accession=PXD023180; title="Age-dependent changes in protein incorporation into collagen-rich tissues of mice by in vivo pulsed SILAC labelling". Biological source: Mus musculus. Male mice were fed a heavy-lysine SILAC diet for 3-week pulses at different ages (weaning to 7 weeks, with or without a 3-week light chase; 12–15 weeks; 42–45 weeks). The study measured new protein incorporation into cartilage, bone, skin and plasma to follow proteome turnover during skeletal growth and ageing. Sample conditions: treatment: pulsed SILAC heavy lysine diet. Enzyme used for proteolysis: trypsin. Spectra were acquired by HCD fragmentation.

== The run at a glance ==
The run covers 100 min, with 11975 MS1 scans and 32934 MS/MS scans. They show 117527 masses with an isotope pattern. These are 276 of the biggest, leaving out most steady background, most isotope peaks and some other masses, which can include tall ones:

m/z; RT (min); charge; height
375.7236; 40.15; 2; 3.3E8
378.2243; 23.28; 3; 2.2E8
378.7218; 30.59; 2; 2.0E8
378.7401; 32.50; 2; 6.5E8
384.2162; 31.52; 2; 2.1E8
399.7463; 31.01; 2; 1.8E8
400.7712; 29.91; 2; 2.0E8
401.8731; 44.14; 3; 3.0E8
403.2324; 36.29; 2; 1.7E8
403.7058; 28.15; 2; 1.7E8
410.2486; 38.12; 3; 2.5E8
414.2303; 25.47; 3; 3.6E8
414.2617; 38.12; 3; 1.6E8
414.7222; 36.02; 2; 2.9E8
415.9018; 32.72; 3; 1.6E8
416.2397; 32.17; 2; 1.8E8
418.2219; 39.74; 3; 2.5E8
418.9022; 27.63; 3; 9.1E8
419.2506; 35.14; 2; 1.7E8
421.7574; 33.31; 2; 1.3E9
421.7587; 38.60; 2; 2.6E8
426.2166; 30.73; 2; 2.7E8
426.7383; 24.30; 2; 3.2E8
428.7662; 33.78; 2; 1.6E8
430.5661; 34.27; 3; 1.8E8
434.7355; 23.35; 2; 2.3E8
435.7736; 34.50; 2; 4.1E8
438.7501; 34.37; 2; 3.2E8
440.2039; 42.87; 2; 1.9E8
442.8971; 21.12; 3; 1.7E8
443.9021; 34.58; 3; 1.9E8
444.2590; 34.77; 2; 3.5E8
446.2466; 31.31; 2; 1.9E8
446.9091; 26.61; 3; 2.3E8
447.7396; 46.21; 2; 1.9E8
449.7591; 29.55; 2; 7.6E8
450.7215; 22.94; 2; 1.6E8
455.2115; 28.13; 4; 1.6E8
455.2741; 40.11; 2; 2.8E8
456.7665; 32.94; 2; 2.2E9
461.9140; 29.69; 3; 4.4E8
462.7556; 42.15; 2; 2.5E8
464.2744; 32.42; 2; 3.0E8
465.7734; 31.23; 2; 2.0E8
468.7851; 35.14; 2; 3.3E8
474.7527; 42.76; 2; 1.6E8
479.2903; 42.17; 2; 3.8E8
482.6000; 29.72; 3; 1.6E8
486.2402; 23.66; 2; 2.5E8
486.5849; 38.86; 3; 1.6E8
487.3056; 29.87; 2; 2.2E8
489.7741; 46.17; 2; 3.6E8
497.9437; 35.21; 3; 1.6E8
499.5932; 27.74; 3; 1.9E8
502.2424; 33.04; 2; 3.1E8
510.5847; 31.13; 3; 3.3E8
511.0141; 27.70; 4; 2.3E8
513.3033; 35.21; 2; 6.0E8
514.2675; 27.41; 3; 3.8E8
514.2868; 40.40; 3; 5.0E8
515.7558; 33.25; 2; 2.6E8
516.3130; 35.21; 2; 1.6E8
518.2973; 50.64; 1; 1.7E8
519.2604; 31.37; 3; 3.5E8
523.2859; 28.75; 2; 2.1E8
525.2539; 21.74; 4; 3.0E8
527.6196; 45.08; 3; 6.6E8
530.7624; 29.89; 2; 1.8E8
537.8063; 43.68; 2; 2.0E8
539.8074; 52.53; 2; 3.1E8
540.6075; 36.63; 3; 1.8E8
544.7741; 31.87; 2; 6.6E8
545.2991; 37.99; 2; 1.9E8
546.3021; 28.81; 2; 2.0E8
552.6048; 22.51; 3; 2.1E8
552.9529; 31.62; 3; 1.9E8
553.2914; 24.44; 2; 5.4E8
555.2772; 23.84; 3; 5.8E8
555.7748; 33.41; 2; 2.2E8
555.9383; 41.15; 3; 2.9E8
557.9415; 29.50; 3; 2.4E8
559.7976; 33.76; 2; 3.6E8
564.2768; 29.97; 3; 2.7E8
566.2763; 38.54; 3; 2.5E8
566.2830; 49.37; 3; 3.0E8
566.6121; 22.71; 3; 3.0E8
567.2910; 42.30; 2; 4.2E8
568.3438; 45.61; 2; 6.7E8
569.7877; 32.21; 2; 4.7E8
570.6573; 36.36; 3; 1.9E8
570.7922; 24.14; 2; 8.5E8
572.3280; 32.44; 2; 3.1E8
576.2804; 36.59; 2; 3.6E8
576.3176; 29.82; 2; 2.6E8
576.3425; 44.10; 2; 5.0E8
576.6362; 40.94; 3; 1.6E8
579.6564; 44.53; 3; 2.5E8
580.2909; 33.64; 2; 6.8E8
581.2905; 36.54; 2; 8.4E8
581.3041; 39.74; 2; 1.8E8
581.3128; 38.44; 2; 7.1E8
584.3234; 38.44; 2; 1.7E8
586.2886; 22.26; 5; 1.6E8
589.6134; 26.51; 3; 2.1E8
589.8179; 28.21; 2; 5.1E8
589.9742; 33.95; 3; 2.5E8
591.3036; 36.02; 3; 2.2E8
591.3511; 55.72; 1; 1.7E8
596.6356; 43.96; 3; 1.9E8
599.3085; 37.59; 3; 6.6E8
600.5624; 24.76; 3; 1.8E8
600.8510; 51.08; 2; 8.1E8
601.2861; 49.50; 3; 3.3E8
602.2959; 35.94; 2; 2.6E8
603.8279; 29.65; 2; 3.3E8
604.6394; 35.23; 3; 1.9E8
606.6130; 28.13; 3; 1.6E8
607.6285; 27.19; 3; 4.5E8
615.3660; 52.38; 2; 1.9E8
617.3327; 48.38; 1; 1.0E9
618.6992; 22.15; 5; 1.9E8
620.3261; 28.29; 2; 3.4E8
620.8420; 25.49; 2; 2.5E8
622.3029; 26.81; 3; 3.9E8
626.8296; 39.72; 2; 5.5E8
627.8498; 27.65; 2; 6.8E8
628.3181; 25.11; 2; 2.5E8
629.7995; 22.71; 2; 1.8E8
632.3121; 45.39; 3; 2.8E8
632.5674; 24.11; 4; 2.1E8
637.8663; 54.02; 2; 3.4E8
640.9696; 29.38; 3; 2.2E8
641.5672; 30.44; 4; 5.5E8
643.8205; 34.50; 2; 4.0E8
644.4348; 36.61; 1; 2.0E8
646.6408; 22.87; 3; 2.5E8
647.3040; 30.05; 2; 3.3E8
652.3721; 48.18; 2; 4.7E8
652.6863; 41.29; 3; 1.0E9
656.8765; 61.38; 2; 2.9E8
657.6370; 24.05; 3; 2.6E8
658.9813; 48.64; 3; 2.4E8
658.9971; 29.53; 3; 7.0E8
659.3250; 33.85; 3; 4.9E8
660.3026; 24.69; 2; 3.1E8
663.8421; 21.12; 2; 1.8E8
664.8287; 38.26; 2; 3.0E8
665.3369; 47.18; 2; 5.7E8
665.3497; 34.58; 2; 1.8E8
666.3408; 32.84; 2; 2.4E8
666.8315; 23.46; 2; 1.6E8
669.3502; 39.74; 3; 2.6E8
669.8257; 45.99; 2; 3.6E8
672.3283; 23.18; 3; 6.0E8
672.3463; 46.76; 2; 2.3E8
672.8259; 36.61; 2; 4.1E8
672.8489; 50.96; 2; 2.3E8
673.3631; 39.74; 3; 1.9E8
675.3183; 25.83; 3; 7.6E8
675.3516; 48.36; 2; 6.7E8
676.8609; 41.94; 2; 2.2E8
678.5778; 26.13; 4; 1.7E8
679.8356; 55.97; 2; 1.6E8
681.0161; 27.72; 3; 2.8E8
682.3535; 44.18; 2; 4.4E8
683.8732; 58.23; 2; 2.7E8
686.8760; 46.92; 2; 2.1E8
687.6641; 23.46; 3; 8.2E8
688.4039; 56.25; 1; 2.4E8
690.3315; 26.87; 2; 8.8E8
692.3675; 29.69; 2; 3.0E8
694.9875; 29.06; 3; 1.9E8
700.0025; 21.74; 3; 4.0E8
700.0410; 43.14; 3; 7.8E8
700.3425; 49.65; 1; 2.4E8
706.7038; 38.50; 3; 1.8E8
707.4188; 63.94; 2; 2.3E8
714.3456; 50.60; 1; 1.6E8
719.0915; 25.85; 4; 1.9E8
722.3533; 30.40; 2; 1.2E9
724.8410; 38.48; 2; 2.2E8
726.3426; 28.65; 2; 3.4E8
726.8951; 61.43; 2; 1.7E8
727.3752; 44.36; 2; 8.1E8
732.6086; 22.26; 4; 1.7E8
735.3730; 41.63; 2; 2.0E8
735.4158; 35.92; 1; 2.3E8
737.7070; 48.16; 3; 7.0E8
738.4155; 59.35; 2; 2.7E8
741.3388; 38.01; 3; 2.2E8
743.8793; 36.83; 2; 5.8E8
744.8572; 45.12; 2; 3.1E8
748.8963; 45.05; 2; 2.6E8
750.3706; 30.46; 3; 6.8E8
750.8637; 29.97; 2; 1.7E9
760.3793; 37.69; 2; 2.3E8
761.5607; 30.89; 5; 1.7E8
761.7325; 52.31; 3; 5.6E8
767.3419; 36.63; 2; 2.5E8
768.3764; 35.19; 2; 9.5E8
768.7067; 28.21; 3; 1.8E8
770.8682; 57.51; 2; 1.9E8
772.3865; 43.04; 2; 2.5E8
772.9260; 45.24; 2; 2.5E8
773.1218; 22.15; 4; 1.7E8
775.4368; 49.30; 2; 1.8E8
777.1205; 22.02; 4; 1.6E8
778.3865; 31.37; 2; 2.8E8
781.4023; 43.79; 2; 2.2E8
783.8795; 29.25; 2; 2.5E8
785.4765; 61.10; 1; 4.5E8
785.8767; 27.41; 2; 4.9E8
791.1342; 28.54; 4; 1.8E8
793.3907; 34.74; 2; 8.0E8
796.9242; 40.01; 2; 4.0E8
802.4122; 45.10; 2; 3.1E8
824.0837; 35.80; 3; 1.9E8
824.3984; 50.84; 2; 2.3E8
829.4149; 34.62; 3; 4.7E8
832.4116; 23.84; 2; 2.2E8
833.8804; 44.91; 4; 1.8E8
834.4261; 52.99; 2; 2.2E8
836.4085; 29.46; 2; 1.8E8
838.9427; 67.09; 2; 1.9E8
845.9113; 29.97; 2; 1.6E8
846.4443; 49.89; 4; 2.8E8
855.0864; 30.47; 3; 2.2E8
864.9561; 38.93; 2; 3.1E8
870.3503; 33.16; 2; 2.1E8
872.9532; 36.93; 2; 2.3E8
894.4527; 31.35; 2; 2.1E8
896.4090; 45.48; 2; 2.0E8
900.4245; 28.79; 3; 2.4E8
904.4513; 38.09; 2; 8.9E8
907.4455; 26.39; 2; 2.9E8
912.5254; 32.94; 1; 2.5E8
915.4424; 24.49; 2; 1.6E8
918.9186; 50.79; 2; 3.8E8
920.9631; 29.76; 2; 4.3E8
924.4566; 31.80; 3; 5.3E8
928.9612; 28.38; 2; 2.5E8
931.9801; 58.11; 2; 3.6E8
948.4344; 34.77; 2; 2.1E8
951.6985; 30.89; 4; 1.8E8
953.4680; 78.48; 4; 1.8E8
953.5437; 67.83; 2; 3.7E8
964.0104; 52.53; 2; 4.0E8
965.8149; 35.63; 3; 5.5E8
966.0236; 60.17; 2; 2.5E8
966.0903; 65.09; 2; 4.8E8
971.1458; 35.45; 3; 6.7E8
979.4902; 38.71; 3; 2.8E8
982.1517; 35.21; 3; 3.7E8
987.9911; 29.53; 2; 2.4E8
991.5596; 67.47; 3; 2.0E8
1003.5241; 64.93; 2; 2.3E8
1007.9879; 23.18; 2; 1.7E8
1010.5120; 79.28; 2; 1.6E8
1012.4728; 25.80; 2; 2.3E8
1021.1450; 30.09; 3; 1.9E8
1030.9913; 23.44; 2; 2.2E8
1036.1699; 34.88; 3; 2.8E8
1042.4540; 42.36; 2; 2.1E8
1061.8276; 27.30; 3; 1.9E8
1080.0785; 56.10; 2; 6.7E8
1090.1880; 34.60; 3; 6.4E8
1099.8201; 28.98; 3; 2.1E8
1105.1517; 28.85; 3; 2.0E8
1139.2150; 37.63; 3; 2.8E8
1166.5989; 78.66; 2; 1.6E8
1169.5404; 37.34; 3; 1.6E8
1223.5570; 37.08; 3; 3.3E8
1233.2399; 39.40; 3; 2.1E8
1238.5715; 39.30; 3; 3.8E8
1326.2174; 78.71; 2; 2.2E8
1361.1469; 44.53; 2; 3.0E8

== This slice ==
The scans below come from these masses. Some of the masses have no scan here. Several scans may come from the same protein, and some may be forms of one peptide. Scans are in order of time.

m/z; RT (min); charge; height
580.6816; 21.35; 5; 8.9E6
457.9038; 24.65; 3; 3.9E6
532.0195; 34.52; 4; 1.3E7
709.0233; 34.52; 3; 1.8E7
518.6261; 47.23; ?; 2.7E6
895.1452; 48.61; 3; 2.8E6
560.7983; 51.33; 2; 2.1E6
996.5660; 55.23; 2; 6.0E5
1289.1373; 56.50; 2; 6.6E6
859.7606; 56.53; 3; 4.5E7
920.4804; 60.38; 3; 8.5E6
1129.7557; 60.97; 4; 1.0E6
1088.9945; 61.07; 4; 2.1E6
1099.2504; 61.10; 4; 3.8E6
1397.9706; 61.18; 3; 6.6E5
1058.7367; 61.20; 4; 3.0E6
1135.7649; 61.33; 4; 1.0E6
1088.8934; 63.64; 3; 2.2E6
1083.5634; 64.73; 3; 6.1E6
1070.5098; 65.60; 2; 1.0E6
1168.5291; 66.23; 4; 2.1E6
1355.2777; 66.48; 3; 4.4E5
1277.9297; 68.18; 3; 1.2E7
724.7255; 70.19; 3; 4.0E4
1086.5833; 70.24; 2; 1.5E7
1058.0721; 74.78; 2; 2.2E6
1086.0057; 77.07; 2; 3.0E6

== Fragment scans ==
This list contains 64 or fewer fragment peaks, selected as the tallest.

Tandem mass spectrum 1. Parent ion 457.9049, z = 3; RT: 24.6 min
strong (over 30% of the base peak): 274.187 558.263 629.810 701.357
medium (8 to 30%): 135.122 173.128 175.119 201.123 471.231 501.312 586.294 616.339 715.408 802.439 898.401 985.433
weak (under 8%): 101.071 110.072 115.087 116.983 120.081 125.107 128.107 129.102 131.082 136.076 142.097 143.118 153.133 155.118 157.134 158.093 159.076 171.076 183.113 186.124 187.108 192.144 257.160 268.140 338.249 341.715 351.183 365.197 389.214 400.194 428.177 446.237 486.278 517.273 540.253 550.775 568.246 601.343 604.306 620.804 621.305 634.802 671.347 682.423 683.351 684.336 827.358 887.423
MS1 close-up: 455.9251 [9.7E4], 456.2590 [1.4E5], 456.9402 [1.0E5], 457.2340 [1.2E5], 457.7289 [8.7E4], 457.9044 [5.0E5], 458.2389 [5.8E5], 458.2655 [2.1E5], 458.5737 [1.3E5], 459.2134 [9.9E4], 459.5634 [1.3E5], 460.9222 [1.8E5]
Call: LSAGRADPSQDVR [0.99]
Fragment ions:
175.119 → y1
274.187 → y2
389.214 → y3
517.273 → y4
604.306 → y5
701.357 → y6
351.183 → y6(2+)
887.423 → y8
550.775 → y10(2+)
586.294 → y11(2+)
629.810 → y12(2+)
201.123 → b2
671.347 → b7
158.093 → y1-NH3
257.160 → y2-NH3
683.351 → y6-H2O
684.336 → y6-NH3
620.804 → y12-H2O(2+)
183.113 → b2-H2O
173.128 → a2
131.082 → internal SA-CO
159.076 → internal SA
400.194 → internal GRAD
428.177 → internal DPSQ
101.071 → immonium Q
621.305 → y12-H2O(2+)+i

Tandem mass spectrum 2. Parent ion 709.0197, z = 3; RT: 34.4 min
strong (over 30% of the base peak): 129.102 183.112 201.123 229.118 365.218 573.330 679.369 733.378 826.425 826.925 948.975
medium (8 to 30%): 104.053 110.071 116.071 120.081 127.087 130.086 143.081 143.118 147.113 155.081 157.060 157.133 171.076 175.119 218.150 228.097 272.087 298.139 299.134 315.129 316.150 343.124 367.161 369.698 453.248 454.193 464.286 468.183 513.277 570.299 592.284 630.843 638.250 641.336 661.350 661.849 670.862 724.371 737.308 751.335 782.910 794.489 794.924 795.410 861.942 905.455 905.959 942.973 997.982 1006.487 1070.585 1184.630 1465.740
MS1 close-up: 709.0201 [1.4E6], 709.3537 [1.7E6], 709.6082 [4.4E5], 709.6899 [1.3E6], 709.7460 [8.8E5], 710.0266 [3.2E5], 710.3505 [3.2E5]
Call: LDSSASVGSHNFETTKVFAK [0.90]
Fragment ions:
147.113 → y1
218.150 → y2
365.218 → y3
183.112 → y3(2+)
464.286 → y4
1070.585 → y9
1184.630 → y10
661.350 → y11(2+)
1465.740 → y13
733.378 → y13(2+)
782.910 → y14(2+)
826.425 → y15(2+)
861.942 → y16(2+)
905.455 → y17(2+)
948.975 → y18(2+)
1006.487 → y19(2+)
229.118 → b2
316.150 → b3
129.102 → y1-H2O
130.086 → y1-NH3
724.371 → y13-H2O(2+)
997.982 → y19-NH3(2+)
298.139 → b3-H2O
201.123 → a2
110.071 → immonium H
120.081 → immonium F
661.849 → y11(2+)+i
826.925 → y15(2+)+i
905.959 → y17(2+)+i

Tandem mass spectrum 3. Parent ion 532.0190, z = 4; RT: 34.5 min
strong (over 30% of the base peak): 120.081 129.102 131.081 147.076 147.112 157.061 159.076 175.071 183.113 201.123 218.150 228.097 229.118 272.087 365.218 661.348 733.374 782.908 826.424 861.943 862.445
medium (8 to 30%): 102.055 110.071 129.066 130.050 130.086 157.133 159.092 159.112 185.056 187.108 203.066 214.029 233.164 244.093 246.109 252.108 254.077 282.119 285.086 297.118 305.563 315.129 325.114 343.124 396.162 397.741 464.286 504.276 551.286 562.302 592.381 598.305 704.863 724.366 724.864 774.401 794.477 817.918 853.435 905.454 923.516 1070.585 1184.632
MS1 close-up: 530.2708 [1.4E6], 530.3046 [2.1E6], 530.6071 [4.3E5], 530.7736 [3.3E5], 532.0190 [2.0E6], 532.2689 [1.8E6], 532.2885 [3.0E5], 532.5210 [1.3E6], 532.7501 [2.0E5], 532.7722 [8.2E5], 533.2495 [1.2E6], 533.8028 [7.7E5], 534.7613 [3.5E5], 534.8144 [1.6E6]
Same neutral mass as scan 2, in a different charge state and at about the same time. Shared peaks include scan 2's y9, y10, y11(2+), y13(2+), y14(2+), y15(2+), y16(2+) and y17(2+).
Call: LDSSASVGSHNFETTKVFAK [0.99]
Fragment ions:
147.112 → y1
218.150 → y2
365.218 → y3
183.113 → y3(2+)
464.286 → y4
592.381 → y5
794.477 → y7
397.741 → y7(2+)
923.516 → y8
1070.585 → y9
1184.632 → y10
661.348 → y11(2+)
704.863 → y12(2+)
733.374 → y13(2+)
782.908 → y14(2+)
826.424 → y15(2+)
551.286 → y15(3+)
861.943 → y16(2+)
905.454 → y17(2+)
229.118 → b2
129.102 → y1-H2O
130.086 → y1-NH3
724.366 → y13-H2O(2+)
724.864 → y13-NH3(2+)
774.401 → y14-NH3(2+)
817.918 → y15-NH3(2+)
853.435 → y16-NH3(2+)
201.123 → a2
131.081 → internal SA-CO
147.076 → internal SS-CO
157.061 → internal SS-H2O
159.076 → internal SA
159.112 → internal SV-CO
175.071 → internal SS
185.056 → internal DS-H2O
187.108 → internal SV
203.066 → internal DS
228.097 → internal SSA-H2O
246.109 → internal SSA
252.108 → internal HN
282.119 → internal GSH
396.162 → internal GSHN
102.055 → immonium E
110.071 → immonium H
120.081 → immonium F
862.445 → y16(2+)+i

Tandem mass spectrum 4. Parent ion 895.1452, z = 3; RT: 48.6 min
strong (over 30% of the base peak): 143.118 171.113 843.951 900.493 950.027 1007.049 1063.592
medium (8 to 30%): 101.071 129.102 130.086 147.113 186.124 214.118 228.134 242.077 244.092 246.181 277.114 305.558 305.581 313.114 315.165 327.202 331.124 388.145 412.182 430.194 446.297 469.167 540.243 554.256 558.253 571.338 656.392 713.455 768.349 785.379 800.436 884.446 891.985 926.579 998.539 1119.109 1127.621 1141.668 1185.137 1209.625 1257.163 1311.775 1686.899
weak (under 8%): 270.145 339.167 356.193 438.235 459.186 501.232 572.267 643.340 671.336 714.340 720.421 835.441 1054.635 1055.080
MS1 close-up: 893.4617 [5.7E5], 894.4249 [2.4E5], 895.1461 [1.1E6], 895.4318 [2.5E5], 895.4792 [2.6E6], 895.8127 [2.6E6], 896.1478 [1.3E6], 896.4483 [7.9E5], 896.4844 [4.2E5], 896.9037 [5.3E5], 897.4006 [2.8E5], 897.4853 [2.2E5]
Call: VAGSDQLNVISC[Carbamidomethyl]QGLSQGRPGISLVK [0.99]
Fragment ions:
147.113 → y1
246.181 → y2
446.297 → y4
713.455 → y7
926.579 → y9
1054.635 → y10
1141.668 → y11
571.338 → y11(2+)
1311.775 → y13
656.392 → y13(2+)
720.421 → y14(2+)
800.436 → y15(2+)
1686.899 → y16
843.951 → y16(2+)
900.493 → y17(2+)
950.027 → y18(2+)
1007.049 → y19(2+)
1063.592 → y20(2+)
1127.621 → y21(2+)
1185.137 → y22(2+)
1257.163 → y24(2+)
171.113 → b2
228.134 → b3
315.165 → b4
430.194 → b5
558.253 → b6
671.336 → b7
785.379 → b8
884.446 → b9
129.102 → y1-H2O
130.086 → y1-NH3
835.441 → y16-NH3(2+)
891.985 → y17-NH3(2+)
998.539 → y19-NH3(2+)
1055.080 → y20-NH3(2+)
1119.109 → y21-NH3(2+)
412.182 → b5-H2O
540.243 → b6-H2O
768.349 → b8-NH3
143.118 → a2
643.340 → a7
186.124 → internal NV-CO
214.118 → internal NV
244.092 → internal DQ
313.114 → internal SDQ-H2O
327.202 → internal LNV
331.124 → internal SDQ
356.193 → internal QLN
388.145 → internal GSDQ
101.071 → immonium Q

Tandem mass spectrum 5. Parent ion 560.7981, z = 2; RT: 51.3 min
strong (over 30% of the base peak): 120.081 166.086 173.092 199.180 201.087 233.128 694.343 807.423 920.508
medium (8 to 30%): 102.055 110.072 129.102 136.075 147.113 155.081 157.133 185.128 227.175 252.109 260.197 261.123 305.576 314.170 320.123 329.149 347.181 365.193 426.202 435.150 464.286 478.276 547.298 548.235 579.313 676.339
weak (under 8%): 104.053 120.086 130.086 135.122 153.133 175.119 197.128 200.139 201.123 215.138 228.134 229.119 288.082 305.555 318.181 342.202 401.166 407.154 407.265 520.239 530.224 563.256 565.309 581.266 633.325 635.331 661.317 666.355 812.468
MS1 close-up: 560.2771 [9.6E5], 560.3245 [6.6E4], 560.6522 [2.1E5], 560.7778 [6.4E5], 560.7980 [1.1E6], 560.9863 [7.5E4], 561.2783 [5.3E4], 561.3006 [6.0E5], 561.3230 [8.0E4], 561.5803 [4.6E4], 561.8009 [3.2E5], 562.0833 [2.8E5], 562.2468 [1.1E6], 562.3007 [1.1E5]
Call: AELLDDGFLK [0.99]
Fragment ions:
147.113 → y1
260.197 → y2
407.265 → y3
464.286 → y4
579.313 → y5
694.343 → y6
807.423 → y7
920.508 → y8
201.087 → b2
314.170 → b3
129.102 → y1-H2O
130.086 → y1-NH3
173.092 → a2
199.180 → internal LL-CO
201.123 → internal LD-CO
227.175 → internal LL
229.119 → internal LD
288.082 → internal DDG
318.181 → internal GFL
320.123 → internal DGF
342.202 → internal LLD
401.166 → internal LDDG
435.150 → internal DDGF
102.055 → immonium E
120.081 → immonium F

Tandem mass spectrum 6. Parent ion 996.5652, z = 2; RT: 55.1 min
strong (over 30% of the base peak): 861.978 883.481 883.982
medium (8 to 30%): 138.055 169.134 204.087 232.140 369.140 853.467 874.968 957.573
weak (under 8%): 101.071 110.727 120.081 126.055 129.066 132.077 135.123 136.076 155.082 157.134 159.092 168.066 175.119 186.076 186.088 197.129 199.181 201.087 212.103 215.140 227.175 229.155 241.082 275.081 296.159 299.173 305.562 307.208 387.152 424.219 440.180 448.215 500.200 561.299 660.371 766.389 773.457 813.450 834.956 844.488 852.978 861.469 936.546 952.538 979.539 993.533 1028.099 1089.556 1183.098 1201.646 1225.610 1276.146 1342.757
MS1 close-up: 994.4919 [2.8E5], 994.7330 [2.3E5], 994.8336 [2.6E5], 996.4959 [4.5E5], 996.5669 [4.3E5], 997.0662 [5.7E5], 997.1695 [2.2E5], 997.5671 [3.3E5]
Call: LLPPTQNNR[Deamidated]IALVITDGR [0.80]; LLPPTQNN[Deamidated]RIALVITDGR [0.10]; LLPPTQN[Deamidated]NRIALVITDGR [0.05]
Localization is not certain.
Fragment ions, taking the likeliest candidate:
175.119 → y1
232.140 → y2
448.215 → y4
561.299 → y5
660.371 → y6
773.457 → y7
844.488 → y8
957.573 → y9
834.956 → y15(2+)
883.481 → y16(2+)
227.175 → b2
874.968 → y16-NH3(2+)
199.181 → a2
296.159 → internal PPT
424.219 → internal PPTQ
101.071 → immonium Q
883.982 → y16(2+)+i

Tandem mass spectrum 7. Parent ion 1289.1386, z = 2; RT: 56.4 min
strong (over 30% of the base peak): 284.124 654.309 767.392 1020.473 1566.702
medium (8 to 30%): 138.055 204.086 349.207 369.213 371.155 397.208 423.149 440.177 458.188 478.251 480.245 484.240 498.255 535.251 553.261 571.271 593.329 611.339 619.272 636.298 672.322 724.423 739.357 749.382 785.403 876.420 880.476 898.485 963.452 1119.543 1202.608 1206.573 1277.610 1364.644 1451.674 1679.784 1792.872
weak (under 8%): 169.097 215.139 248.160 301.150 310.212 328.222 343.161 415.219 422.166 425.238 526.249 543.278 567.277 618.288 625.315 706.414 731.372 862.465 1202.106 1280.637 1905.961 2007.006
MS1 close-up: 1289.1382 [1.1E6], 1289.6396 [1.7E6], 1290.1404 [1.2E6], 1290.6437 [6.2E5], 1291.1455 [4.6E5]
Call: SSPADITILLDSSASVGSHNFETTK [0.99]
Fragment ions:
248.160 → y2
349.207 → y3
478.251 → y4
625.315 → y5
739.357 → y6
876.420 → y7
963.452 → y8
1020.473 → y9
1119.543 → y10
1206.573 → y11
1277.610 → y12
1364.644 → y13
1451.674 → y14
1566.702 → y15
1679.784 → y16
1792.872 → y17
1905.961 → y18
2007.006 → y19
1202.106 → y23(2+)
343.161 → b4
458.188 → b5
571.271 → b6
672.322 → b7
785.403 → b8
898.485 → b9
440.177 → b5-H2O
553.261 → b6-H2O
654.309 → b7-H2O
767.392 → b8-H2O
880.476 → b9-H2O
543.278 → a6
169.097 → internal PA
215.139 → internal IT
284.124 → internal PAD
310.212 → internal ITI-H2O
328.222 → internal ITI
371.155 → internal SPAD
397.208 → internal PADI
498.255 → internal PADIT
611.339 → internal PADITI
1202.608 → y23(2+)+i

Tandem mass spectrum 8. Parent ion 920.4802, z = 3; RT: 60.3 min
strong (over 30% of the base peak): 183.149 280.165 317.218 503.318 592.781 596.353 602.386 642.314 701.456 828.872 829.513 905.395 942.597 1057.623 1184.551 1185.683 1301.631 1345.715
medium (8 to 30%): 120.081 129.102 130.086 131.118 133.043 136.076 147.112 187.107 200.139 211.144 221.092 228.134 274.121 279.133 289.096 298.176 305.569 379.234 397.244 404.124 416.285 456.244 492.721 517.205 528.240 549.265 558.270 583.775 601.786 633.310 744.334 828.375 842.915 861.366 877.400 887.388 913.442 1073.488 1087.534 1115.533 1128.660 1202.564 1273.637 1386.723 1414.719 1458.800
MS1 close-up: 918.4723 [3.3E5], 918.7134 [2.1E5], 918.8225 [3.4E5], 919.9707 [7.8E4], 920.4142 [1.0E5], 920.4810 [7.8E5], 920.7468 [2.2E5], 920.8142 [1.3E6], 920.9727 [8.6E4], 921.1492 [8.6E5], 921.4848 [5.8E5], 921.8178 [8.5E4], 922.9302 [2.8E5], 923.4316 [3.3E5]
Call: SDTQRDTTPLSVLC[Carbamidomethyl]GADIQVVSVGIK [0.99]
Fragment ions:
147.112 → y1
317.218 → y3
416.285 → y4
503.318 → y5
602.386 → y6
701.456 → y7
829.513 → y8
942.597 → y9
1057.623 → y10
1128.660 → y11
1185.683 → y12
1345.715 → y13
1458.800 → y14
905.395 → b8
1115.533 → b10
558.270 → b10(2+)
1202.564 → b11
601.786 → b11(2+)
1301.631 → b12
1414.719 → b13
129.102 → y1-H2O
130.086 → y1-NH3
887.388 → b8-H2O
492.721 → b9-H2O(2+)
549.265 → b10-H2O(2+)
1184.551 → b11-H2O
592.781 → b11-H2O(2+)
642.314 → b12-H2O(2+)
877.400 → a8
1087.534 → a10
1273.637 → a12
1386.723 → a13
183.149 → internal PL-CO
187.107 → internal SV
200.139 → internal QV-CO
211.144 → internal PL
228.134 → internal QV
274.121 → internal LC[Carbamidomethyl]
280.165 → internal PLS-H2O
289.096 → internal C[Carbamidomethyl]GA
298.176 → internal PLS
397.244 → internal PLSV
404.124 → internal C[Carbamidomethyl]GAD
456.244 → internal DIQV
133.043 → immonium C(cam)

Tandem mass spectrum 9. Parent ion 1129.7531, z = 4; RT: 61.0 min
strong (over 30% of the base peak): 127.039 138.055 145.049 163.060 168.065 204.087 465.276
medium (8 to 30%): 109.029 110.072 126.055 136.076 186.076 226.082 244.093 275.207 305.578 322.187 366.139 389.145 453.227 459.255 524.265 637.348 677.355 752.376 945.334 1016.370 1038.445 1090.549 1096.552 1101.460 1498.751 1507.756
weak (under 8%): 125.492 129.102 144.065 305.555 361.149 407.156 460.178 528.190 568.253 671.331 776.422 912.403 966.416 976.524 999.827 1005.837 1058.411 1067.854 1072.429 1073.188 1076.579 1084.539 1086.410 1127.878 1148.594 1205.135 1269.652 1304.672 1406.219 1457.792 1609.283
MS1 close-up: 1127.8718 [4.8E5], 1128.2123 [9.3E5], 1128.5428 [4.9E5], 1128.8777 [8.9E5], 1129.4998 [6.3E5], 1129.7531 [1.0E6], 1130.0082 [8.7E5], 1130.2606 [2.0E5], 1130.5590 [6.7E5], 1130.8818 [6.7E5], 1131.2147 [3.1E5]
Call: ENYAELLDDGFLKN[Glycan:HexNAc2Hex8]ITAQIC[Carbamidomethyl]IDKK picked at isotope +2 [0.90]
Fragment ions:
275.207 → y2
1076.579 → y9
244.093 → b2
407.156 → b3
129.102 → y1-H2O
226.082 → b2-H2O
389.145 → b3-H2O
460.178 → b4-H2O
138.055 → HexNAc fragment
144.065 → HexNAc fragment
168.065 → HexNAc-2H2O
186.076 → HexNAc-H2O
204.087 → HexNAc
366.139 → HexHexNAc
528.190 → Hex2HexNAc
1073.188 → Y2(3+)
1406.219 → Y0(2+)
1507.756 → Y1(2+)
1609.283 → Y2(2+)
136.076 → immonium Y

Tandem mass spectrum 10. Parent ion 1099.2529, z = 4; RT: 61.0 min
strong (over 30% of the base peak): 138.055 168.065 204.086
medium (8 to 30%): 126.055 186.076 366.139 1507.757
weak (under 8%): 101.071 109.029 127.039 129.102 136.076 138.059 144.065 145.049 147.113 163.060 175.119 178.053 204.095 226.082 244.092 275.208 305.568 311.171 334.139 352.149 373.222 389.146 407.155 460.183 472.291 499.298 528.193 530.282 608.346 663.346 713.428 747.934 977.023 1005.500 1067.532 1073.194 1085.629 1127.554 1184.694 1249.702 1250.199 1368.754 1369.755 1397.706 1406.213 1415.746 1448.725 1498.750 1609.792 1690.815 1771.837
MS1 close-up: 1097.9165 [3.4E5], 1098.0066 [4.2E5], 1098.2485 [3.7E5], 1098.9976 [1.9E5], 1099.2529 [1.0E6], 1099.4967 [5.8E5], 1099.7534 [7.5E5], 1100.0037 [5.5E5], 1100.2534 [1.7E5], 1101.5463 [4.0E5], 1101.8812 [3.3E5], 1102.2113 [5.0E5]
Call: ENYAELLDDGFLKN[Glycan:HexNAc3Hex6]ITAQIC[Carbamidomethyl]IDKK picked at isotope +1 [0.90]
Fragment ions:
147.113 → y1
275.208 → y2
663.346 → y5
244.092 → b2
407.155 → b3
129.102 → y1-H2O
530.282 → y9-NH3(2+)
226.082 → b2-H2O
389.146 → b3-H2O
460.183 → b4-H2O
138.055 → HexNAc fragment
144.065 → HexNAc fragment
168.065 → HexNAc-2H2O
186.076 → HexNAc-H2O
204.086 → HexNAc
366.139 → HexHexNAc
528.193 → Hex2HexNAc
1005.500 → Y1(3+)
1073.194 → Y2(3+)
1406.213 → Y0(2+)
1507.757 → Y1(2+)
101.071 → immonium Q
136.076 → immonium Y

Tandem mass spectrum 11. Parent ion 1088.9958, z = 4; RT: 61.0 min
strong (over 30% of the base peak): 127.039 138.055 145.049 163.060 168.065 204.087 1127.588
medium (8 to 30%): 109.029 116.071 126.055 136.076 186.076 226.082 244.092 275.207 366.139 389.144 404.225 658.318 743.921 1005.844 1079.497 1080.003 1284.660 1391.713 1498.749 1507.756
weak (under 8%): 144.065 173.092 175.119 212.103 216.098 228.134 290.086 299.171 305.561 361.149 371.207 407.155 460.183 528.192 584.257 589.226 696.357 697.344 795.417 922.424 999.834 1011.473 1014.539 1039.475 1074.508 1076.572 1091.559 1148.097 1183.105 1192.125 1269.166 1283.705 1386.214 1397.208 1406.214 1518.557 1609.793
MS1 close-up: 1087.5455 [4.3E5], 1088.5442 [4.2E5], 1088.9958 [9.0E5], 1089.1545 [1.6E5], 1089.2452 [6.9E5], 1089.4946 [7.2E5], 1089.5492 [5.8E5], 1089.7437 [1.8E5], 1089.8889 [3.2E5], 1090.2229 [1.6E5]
Call: no confident match

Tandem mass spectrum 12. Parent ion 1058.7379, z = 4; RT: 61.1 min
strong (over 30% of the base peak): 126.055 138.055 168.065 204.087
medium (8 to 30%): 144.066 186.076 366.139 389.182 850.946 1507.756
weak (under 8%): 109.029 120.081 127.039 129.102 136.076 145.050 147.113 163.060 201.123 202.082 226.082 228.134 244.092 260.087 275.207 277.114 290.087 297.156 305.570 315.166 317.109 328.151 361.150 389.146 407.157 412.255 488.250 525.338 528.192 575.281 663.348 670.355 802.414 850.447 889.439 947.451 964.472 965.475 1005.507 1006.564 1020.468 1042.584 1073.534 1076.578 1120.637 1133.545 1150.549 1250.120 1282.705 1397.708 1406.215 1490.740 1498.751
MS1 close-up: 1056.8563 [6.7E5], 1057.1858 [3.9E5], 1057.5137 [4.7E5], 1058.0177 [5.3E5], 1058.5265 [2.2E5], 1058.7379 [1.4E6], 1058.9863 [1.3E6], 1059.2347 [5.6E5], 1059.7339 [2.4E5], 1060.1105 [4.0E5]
Call: ENYAELLDDGFLKN[Glycan:HexNAc3Hex5]ITAQIC[Carbamidomethyl]IDKK picked at isotope +1 [0.90]
Fragment ions:
147.113 → y1
275.207 → y2
663.348 → y5
1076.578 → y9
244.092 → b2
407.157 → b3
129.102 → y1-H2O
226.082 → b2-H2O
389.146 → b3-H2O
138.055 → HexNAc fragment
144.066 → HexNAc fragment
168.065 → HexNAc-2H2O
186.076 → HexNAc-H2O
204.087 → HexNAc
366.139 → HexHexNAc
528.192 → Hex2HexNAc
1005.507 → Y1(3+)
1406.215 → Y0(2+)
1507.756 → Y1(2+)
228.134 → internal NI
120.081 → immonium F
136.076 → immonium Y

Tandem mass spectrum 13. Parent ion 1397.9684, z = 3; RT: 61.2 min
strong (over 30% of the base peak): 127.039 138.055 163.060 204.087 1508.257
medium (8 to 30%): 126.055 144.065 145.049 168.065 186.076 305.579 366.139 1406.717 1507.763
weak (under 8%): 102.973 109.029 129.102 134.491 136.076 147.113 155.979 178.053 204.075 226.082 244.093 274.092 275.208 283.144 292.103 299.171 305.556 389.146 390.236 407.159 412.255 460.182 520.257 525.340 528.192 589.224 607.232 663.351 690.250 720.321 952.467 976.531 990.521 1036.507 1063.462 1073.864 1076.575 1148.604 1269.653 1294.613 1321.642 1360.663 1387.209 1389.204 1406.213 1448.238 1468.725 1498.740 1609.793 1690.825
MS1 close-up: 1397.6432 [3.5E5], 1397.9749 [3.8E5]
Call: ENYAELLDDGFLKNITAQIC[Carbamidomethyl]IDKK plus an N-glycan near 1378 Da; its composition is open, taking the precursor as the M+2 isotope peak [0.90]
Fragment ions:
147.113 → y1
275.208 → y2
390.236 → y3
663.351 → y5
1076.575 → y9
244.093 → b2
407.159 → b3
607.232 → b5
720.321 → b6
1063.462 → b9
129.102 → y1-H2O
226.082 → b2-H2O
389.146 → b3-H2O
460.182 → b4-H2O
589.224 → b5-H2O
138.055 → HexNAc fragment
144.065 → HexNAc fragment
168.065 → HexNAc-2H2O
186.076 → HexNAc-H2O
204.087 → HexNAc
366.139 → HexHexNAc
528.192 → Hex2HexNAc
1406.213 → Y0(2+)
1507.763 → Y1(2+)
136.076 → immonium Y
1406.717 → Y0(2+)+i
1508.257 → Y1(2+)+i

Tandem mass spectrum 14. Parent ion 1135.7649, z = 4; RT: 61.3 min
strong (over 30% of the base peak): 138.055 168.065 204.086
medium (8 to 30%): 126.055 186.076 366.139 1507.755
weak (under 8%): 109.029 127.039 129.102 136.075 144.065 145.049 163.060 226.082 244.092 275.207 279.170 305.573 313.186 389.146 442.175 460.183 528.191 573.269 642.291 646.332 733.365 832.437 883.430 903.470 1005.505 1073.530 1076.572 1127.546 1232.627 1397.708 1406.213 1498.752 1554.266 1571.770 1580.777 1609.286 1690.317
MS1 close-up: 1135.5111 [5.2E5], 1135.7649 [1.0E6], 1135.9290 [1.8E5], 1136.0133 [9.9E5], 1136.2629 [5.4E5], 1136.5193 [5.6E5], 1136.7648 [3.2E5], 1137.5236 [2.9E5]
Call: no peptide assigned

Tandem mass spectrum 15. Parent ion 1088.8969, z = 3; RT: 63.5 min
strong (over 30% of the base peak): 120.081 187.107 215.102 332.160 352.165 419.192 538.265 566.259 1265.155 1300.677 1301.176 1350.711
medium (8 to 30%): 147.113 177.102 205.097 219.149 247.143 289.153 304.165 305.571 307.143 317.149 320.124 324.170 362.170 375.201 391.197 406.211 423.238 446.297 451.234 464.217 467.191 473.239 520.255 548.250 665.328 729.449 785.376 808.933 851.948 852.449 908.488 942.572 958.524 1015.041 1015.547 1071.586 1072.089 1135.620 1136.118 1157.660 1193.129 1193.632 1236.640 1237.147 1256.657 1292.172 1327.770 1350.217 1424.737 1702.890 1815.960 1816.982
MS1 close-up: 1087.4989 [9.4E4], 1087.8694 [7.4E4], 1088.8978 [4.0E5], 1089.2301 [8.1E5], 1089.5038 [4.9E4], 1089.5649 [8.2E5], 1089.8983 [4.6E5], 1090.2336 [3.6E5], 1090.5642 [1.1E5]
Call: DVFGFVAGSDQLNVISC[Carbamidomethyl]QGLSQGRP[Oxidation]GISLVK [0.70]
Fragment ions:
147.113 → y1
446.297 → y4
729.449 → y7
942.572 → y9
1157.660 → y11
1327.770 → y13
1702.890 → y16
851.948 → y16(2+)
1815.960 → y17
908.488 → y17(2+)
1015.041 → y19(2+)
1071.586 → y20(2+)
1135.620 → y21(2+)
1193.129 → y22(2+)
1236.640 → y23(2+)
1265.155 → y24(2+)
1300.677 → y25(2+)
1350.217 → y26(2+)
215.102 → b2
362.170 → b3
419.192 → b4
566.259 → b5
665.328 → b6
1292.172 → y25-NH3(2+)
548.250 → b5-H2O
187.107 → a2
391.197 → a4
538.265 → a5
177.102 → internal FG-CO
205.097 → internal FG
219.149 → internal VF-CO
247.143 → internal VF
304.165 → internal VFG
352.165 → internal FGF
375.201 → internal GFVA
451.234 → internal VFGF
120.081 → immonium F
852.449 → y16(2+)+i
1015.547 → y19(2+)+i
1072.089 → y20(2+)+i
1136.118 → y21(2+)+i
1193.632 → y22(2+)+i
1237.147 → y23(2+)+i
1301.176 → y25(2+)+i

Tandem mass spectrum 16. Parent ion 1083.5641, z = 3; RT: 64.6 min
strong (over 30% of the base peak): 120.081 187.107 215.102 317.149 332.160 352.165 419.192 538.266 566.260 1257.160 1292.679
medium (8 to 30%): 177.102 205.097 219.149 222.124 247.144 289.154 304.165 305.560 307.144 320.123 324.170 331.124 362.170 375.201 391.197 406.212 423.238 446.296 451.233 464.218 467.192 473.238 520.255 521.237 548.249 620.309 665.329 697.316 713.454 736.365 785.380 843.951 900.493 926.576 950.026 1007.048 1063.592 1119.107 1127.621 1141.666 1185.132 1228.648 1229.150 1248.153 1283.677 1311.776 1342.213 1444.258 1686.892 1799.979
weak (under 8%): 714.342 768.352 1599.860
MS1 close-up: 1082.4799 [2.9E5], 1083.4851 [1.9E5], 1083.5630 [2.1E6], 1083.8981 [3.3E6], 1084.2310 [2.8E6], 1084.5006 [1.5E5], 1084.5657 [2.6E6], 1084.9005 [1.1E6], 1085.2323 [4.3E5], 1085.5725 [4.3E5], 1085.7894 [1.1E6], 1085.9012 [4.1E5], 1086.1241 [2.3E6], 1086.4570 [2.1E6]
Against scan 4, this peptide measures about 565.26 Da heavier. Recurring here: that scan's y16(2+), y17(2+), y18(2+), y19(2+), y20(2+), y21(2+), y22(2+) and y24(2+). Shifted by that mass: that scan's b2 to 736.365 (b7 here).
Call: DVFGFVAGSDQLNVISC[Carbamidomethyl]QGLSQGRPGISLVK [0.99]
Fragment ions:
446.296 → y4
713.454 → y7
926.576 → y9
1141.666 → y11
1311.776 → y13
1599.860 → y15
1686.892 → y16
843.951 → y16(2+)
1799.979 → y17
900.493 → y17(2+)
950.026 → y18(2+)
1007.048 → y19(2+)
1063.592 → y20(2+)
1127.621 → y21(2+)
1185.132 → y22(2+)
1228.648 → y23(2+)
1257.160 → y24(2+)
1292.679 → y25(2+)
1342.213 → y26(2+)
1444.258 → y28(2+)
215.102 → b2
362.170 → b3
419.192 → b4
566.260 → b5
665.329 → b6
736.365 → b7
1119.107 → y21-NH3(2+)
1248.153 → y24-H2O(2+)
1283.677 → y25-H2O(2+)
548.249 → b5-H2O
187.107 → a2
391.197 → a4
538.266 → a5
177.102 → internal FG-CO
205.097 → internal FG
219.149 → internal VF-CO
247.144 → internal VF
304.165 → internal VFG
331.124 → internal SDQ
352.165 → internal FGF
375.201 → internal GFVA
451.233 → internal VFGF
120.081 → immonium F
1229.150 → y23(2+)+i

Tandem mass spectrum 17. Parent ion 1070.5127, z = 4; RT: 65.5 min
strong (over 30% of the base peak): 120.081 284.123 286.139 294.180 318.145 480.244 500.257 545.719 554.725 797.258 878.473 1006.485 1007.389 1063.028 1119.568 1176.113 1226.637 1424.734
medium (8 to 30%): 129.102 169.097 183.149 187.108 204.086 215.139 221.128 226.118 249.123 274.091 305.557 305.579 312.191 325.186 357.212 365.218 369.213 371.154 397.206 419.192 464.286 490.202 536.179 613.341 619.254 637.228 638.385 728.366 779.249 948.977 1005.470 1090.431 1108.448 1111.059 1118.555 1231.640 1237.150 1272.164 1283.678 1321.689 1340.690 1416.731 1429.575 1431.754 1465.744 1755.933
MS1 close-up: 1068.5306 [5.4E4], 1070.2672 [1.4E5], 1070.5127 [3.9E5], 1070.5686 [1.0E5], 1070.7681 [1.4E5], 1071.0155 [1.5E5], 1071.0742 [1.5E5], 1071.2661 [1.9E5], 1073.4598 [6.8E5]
Call: C[Carbamidomethyl]PDYTC[Carbamidomethyl]PITFSSPADITILLDSSASVGSHNFETTKVFAK picked at isotope +2 [0.90]
Fragment ions:
365.218 → y3
464.286 → y4
1321.689 → y11
1465.744 → y13
948.977 → y18(2+)
1006.485 → y19(2+)
1063.028 → y20(2+)
1119.568 → y21(2+)
1176.113 → y22(2+)
1226.637 → y23(2+)
1340.690 → y25(2+)
1424.734 → y27(2+)
536.179 → b4
637.228 → b5
797.258 → b6
1007.389 → b8
1108.448 → b9
1429.575 → b12
129.102 → y1-H2O
1111.059 → y21-NH3(2+)
779.249 → b6-H2O
1090.431 → b9-H2O
169.097 → internal PA
187.108 → internal SV
215.139 → internal IT
221.128 → internal TF-CO
249.123 → internal TF
284.123 → internal PAD
294.180 → internal PIT-H2O
312.191 → internal PIT
371.154 → internal SPAD
397.206 → internal PADI
419.192 → internal FSSP
120.081 → immonium F

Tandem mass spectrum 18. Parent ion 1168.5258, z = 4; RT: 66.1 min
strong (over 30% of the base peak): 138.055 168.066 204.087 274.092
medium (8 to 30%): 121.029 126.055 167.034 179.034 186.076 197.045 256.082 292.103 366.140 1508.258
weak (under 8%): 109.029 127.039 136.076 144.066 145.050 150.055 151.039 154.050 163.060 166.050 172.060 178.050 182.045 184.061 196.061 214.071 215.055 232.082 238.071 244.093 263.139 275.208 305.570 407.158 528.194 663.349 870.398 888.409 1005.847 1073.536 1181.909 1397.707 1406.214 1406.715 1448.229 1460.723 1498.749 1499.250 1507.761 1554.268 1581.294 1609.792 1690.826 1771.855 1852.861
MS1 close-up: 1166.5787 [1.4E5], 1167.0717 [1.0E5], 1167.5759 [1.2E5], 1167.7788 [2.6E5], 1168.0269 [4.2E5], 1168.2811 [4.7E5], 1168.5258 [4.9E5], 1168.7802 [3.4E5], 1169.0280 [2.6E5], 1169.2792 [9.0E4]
Call: unidentified

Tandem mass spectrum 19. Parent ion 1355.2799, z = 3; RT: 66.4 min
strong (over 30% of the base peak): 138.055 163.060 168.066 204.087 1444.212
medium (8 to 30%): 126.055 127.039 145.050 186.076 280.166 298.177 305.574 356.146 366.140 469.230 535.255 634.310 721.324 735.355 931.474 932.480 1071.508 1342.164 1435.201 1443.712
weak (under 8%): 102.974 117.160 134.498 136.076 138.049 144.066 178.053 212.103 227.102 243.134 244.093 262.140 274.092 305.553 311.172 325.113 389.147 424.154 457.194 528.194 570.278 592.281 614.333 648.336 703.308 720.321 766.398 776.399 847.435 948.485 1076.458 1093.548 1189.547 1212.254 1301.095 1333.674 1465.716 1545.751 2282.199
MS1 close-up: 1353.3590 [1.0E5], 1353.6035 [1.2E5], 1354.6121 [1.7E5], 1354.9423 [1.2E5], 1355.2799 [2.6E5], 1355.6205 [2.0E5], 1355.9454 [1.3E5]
Call: ENYAELLDDGFLKN[Glycan:HexNAc2Hex6]ITAQIC[Carbamidomethyl]IDK picked at isotope +2 [0.90]
Fragment ions:
262.140 → y2
535.255 → y4
648.336 → y5
776.399 → y6
847.435 → y7
948.485 → y8
244.093 → b2
720.321 → b6
389.147 → b3-H2O
138.055 → HexNAc fragment
144.066 → HexNAc fragment
168.066 → HexNAc-2H2O
186.076 → HexNAc-H2O
204.087 → HexNAc
366.140 → HexHexNAc
528.194 → Hex2HexNAc
1342.164 → Y0(2+)
1443.712 → Y1(2+)
243.134 → internal EL
136.076 → immonium Y
721.324 → b6+i
1444.212 → Y1(2+)+i

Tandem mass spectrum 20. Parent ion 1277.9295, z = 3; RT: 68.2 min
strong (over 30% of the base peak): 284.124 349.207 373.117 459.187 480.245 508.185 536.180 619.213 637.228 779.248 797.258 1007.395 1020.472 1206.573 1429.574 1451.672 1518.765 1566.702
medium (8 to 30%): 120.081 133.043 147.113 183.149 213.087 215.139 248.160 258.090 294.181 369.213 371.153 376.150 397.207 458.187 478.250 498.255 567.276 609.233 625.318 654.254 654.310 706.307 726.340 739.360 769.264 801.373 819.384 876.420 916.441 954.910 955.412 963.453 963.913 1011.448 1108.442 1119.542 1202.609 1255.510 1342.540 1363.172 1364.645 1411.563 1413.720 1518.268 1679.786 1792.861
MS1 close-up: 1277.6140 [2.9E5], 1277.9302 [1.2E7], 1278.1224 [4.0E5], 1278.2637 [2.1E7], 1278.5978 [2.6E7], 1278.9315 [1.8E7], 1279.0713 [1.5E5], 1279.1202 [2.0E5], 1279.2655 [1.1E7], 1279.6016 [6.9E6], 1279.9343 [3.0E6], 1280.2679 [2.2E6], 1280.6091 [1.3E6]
Compared with scan 7, the neutral mass is about 1254.50 Da heavier. Recurring here: scan 7's y9, y10, y11, y13, y14, y15, y16 and y17.
Call: C[Carbamidomethyl]PDYTC[Carbamidomethyl]PITFSSPADITILLDSSASVGSHNFETTK [0.98]
Fragment ions:
147.113 → y1
248.160 → y2
349.207 → y3
478.250 → y4
625.318 → y5
739.360 → y6
876.420 → y7
963.453 → y8
1020.472 → y9
1119.542 → y10
1206.573 → y11
1364.645 → y13
1451.672 → y14
726.340 → y14(2+)
1566.702 → y15
1679.786 → y16
1792.861 → y17
1518.268 → y29(2+)
258.090 → b2
373.117 → b3
536.180 → b4
637.228 → b5
797.258 → b6
1007.395 → b8
1108.442 → b9
1255.510 → b10
1342.540 → b11
1429.574 → b12
619.213 → b5-H2O
779.248 → b6-H2O
1411.563 → b12-H2O
133.043 → a1
508.185 → a4
609.233 → a5
769.264 → a6
213.087 → internal PD
215.139 → internal IT
284.124 → internal PAD
371.153 → internal SPAD
376.150 → internal PDY
397.207 → internal PADI
498.255 → internal PADIT
120.081 → immonium F
1518.765 → y29(2+)+i

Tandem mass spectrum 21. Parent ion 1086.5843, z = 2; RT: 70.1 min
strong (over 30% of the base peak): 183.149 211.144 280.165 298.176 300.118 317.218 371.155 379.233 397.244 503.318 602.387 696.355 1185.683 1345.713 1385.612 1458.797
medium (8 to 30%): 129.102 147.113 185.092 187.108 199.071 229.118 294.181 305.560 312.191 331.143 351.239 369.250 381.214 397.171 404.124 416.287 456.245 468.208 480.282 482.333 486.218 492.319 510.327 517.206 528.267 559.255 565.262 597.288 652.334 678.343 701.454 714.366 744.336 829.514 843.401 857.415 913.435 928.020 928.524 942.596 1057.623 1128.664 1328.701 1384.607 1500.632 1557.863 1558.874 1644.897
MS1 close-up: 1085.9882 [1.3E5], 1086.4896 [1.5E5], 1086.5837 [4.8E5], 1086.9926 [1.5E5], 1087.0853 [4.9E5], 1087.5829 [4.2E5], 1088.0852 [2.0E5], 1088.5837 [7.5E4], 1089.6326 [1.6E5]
Relative to scan 8, the neutral mass is about 587.26 Da lighter. The peaks in common include scan 8's y7, y8, y9, y10, y11, y12, y13 and y14. Shifted by that mass: that scan's b10 to 528.267 (b5 here), b12 to 714.366 (b7 here).
Call: DTTPLSVLC[Carbamidomethyl]GADIQVVSVGIK [0.99]
Fragment ions:
147.113 → y1
317.218 → y3
416.287 → y4
503.318 → y5
602.387 → y6
701.454 → y7
829.514 → y8
942.596 → y9
1057.623 → y10
1128.664 → y11
1185.683 → y12
1345.713 → y13
1458.797 → y14
1557.863 → y15
1644.897 → y16
928.020 → y18(2+)
528.267 → b5
714.366 → b7
129.102 → y1-H2O
199.071 → b2-H2O
300.118 → b3-H2O
397.171 → b4-H2O
597.288 → b6-H2O
696.355 → b7-H2O
183.149 → internal PL-CO
187.108 → internal SV
211.144 → internal PL
229.118 → internal DI
280.165 → internal PLS-H2O
294.181 → internal TPL-H2O
298.176 → internal PLS
312.191 → internal TPL
331.143 → internal LC[Carbamidomethyl]G
397.244 → internal PLSV
404.124 → internal C[Carbamidomethyl]GAD
456.245 → internal DIQV
510.327 → internal PLSVL
928.524 → y18(2+)+i
1558.874 → y15+i

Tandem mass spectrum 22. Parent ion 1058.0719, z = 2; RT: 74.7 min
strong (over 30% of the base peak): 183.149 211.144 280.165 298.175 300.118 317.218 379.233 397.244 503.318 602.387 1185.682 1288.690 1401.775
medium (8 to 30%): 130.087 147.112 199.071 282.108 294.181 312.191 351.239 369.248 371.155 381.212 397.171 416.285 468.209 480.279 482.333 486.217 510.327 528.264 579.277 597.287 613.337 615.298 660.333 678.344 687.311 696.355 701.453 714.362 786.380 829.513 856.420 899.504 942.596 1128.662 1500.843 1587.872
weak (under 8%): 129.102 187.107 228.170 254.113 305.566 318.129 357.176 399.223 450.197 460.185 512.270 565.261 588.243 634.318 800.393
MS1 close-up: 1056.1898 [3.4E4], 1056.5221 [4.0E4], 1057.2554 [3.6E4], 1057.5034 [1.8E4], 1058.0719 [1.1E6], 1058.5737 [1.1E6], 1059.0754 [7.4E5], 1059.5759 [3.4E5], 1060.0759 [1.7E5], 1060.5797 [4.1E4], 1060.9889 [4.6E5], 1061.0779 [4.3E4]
Compared with scan 21, this peptide measures about 57.02 Da lighter. Shared peaks include scan 21's y4, y5, y6, y7, y8, y9, y11 and y12. Shifted by that mass, divided by the ion's charge: scan 21's y13 to 1288.690, y14 to 1401.775, y15 to 1500.843, y16 to 1587.872, y18(2+) to 899.504.
Call: DTTPLSVLCGADIQVVSVGIK [0.99]
Fragment ions:
147.112 → y1
317.218 → y3
416.285 → y4
503.318 → y5
602.387 → y6
701.453 → y7
829.513 → y8
942.596 → y9
1128.662 → y11
1185.682 → y12
1288.690 → y13
1401.775 → y14
1500.843 → y15
1587.872 → y16
899.504 → y18(2+)
318.129 → b3
528.264 → b5
615.298 → b6
714.362 → b7
129.102 → y1-H2O
130.087 → y1-NH3
199.071 → b2-H2O
300.118 → b3-H2O
397.171 → b4-H2O
597.287 → b6-H2O
696.355 → b7-H2O
183.149 → internal PL-CO
187.107 → internal SV
211.144 → internal PL
280.165 → internal PLS-H2O
294.181 → internal TPL-H2O
298.175 → internal PLS
312.191 → internal TPL
357.176 → internal DIQ
397.244 → internal PLSV
399.223 → internal TPLS
510.327 → internal PLSVL
613.337 → internal PLSVLC

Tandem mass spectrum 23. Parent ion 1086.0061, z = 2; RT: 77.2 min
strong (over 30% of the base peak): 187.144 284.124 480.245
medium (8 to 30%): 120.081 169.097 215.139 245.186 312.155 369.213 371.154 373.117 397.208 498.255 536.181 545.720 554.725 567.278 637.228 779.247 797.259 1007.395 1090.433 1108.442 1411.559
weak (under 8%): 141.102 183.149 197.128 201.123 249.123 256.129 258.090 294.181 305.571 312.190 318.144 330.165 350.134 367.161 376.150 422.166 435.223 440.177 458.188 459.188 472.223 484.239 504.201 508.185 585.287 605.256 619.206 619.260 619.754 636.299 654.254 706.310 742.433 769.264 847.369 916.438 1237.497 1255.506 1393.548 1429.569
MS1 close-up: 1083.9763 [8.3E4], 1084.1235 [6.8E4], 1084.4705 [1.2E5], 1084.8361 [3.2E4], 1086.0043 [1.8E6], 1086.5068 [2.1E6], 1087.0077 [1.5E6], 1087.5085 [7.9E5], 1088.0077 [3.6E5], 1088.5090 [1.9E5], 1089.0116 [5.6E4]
Compared with scan 20, the neutral mass is about 1660.77 Da lighter. Shared peaks include scan 20's b3, b4, b5, b6, b8, b9, b10 and b12.
Call: C[Carbamidomethyl]PDYTC[Carbamidomethyl]PITFSSPADITIL [0.99]
Fragment ions:
245.186 → y2
742.433 → y7
258.090 → b2
373.117 → b3
536.181 → b4
637.228 → b5
797.259 → b6
1007.395 → b8
1108.442 → b9
1255.506 → b10
1429.569 → b12
779.247 → b6-H2O
1090.433 → b9-H2O
1237.497 → b10-H2O
1411.559 → b12-H2O
508.185 → a4
769.264 → a6
256.129 → internal SPA
284.124 → internal PAD
294.181 → internal PIT-H2O
312.155 → internal DIT-H2O
312.190 → internal PIT
330.165 → internal DIT
371.154 → internal SPAD
376.150 → internal PDY
397.208 → internal PADI
472.223 → internal TC[Carbamidomethyl]PI
498.255 → internal PADIT
120.081 → immonium F

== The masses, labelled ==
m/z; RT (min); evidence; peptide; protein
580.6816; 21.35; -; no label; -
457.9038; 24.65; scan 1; LSAGRADPSQDVR; Col6a1
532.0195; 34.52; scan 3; LDSSASVGSHNFETTKVFAK; Col6a1
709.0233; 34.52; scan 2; LDSSASVGSHNFETTKVFAK; Col6a1
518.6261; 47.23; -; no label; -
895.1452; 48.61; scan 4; VAGSDQLNVISC[Carbamidomethyl]QGLSQGRPGISLVK; Col6a1
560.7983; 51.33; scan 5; AELLDDGFLK; Col6a1
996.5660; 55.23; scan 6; LLPPTQNNR[Deamidated]IALVITDGR (site uncertain); Col6a1
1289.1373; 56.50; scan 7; SSPADITILLDSSASVGSHNFETTK; Col6a1
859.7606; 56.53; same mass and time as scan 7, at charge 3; SSPADITILLDSSASVGSHNFETTK; Col6a1
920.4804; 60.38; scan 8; SDTQRDTTPLSVLC[Carbamidomethyl]GADIQVVSVGIK; Col6a1
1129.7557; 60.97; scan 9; ENYAELLDDGFLKN[Glycan:HexNAc2Hex8]ITAQIC[Carbamidomethyl]IDKK picked at isotope +2; Col6a1
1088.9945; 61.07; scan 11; no label; -
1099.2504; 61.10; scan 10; ENYAELLDDGFLKN[Glycan:HexNAc3Hex6]ITAQIC[Carbamidomethyl]IDKK picked at isotope +1; Col6a1
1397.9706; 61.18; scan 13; ENYAELLDDGFLKNITAQIC[Carbamidomethyl]IDKK plus an N-glycan near 1378 Da; its composition is open, taking the precursor as the M+2 isotope peak; Col6a1
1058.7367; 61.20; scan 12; ENYAELLDDGFLKN[Glycan:HexNAc3Hex5]ITAQIC[Carbamidomethyl]IDKK picked at isotope +1; Col6a1
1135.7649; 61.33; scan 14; no label; -
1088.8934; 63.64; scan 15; DVFGFVAGSDQLNVISC[Carbamidomethyl]QGLSQGRP[Oxidation]GISLVK (uncertain); Col6a1, if the peptide is right
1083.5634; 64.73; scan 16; DVFGFVAGSDQLNVISC[Carbamidomethyl]QGLSQGRPGISLVK; Col6a1
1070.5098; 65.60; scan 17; C[Carbamidomethyl]PDYTC[Carbamidomethyl]PITFSSPADITILLDSSASVGSHNFETTKVFAK picked at isotope +2; Col6a1
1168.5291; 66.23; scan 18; no label; -
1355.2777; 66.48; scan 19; ENYAELLDDGFLKN[Glycan:HexNAc2Hex6]ITAQIC[Carbamidomethyl]IDK picked at isotope +2; Col6a1
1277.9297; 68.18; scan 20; C[Carbamidomethyl]PDYTC[Carbamidomethyl]PITFSSPADITILLDSSASVGSHNFETTK; Col6a1
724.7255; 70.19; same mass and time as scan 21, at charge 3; DTTPLSVLC[Carbamidomethyl]GADIQVVSVGIK; Col6a1
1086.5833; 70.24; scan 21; DTTPLSVLC[Carbamidomethyl]GADIQVVSVGIK; Col6a1
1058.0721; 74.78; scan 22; DTTPLSVLCGADIQVVSVGIK; Col6a1
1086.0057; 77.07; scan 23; C[Carbamidomethyl]PDYTC[Carbamidomethyl]PITFSSPADITIL; Col6a1

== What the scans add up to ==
- Scans 1, 2, 3, 4, 5, 6, 7, 8, 9, 10, 12, 13, 16, 17, 19, 20, 21, 22 and 23: 14 peptides of Collagen alpha-1(VI) chain (Col6a1, Q04857). These scans cover residues 713-850 and 857-869 of its 1025 residues. Scan 15 may belong here too.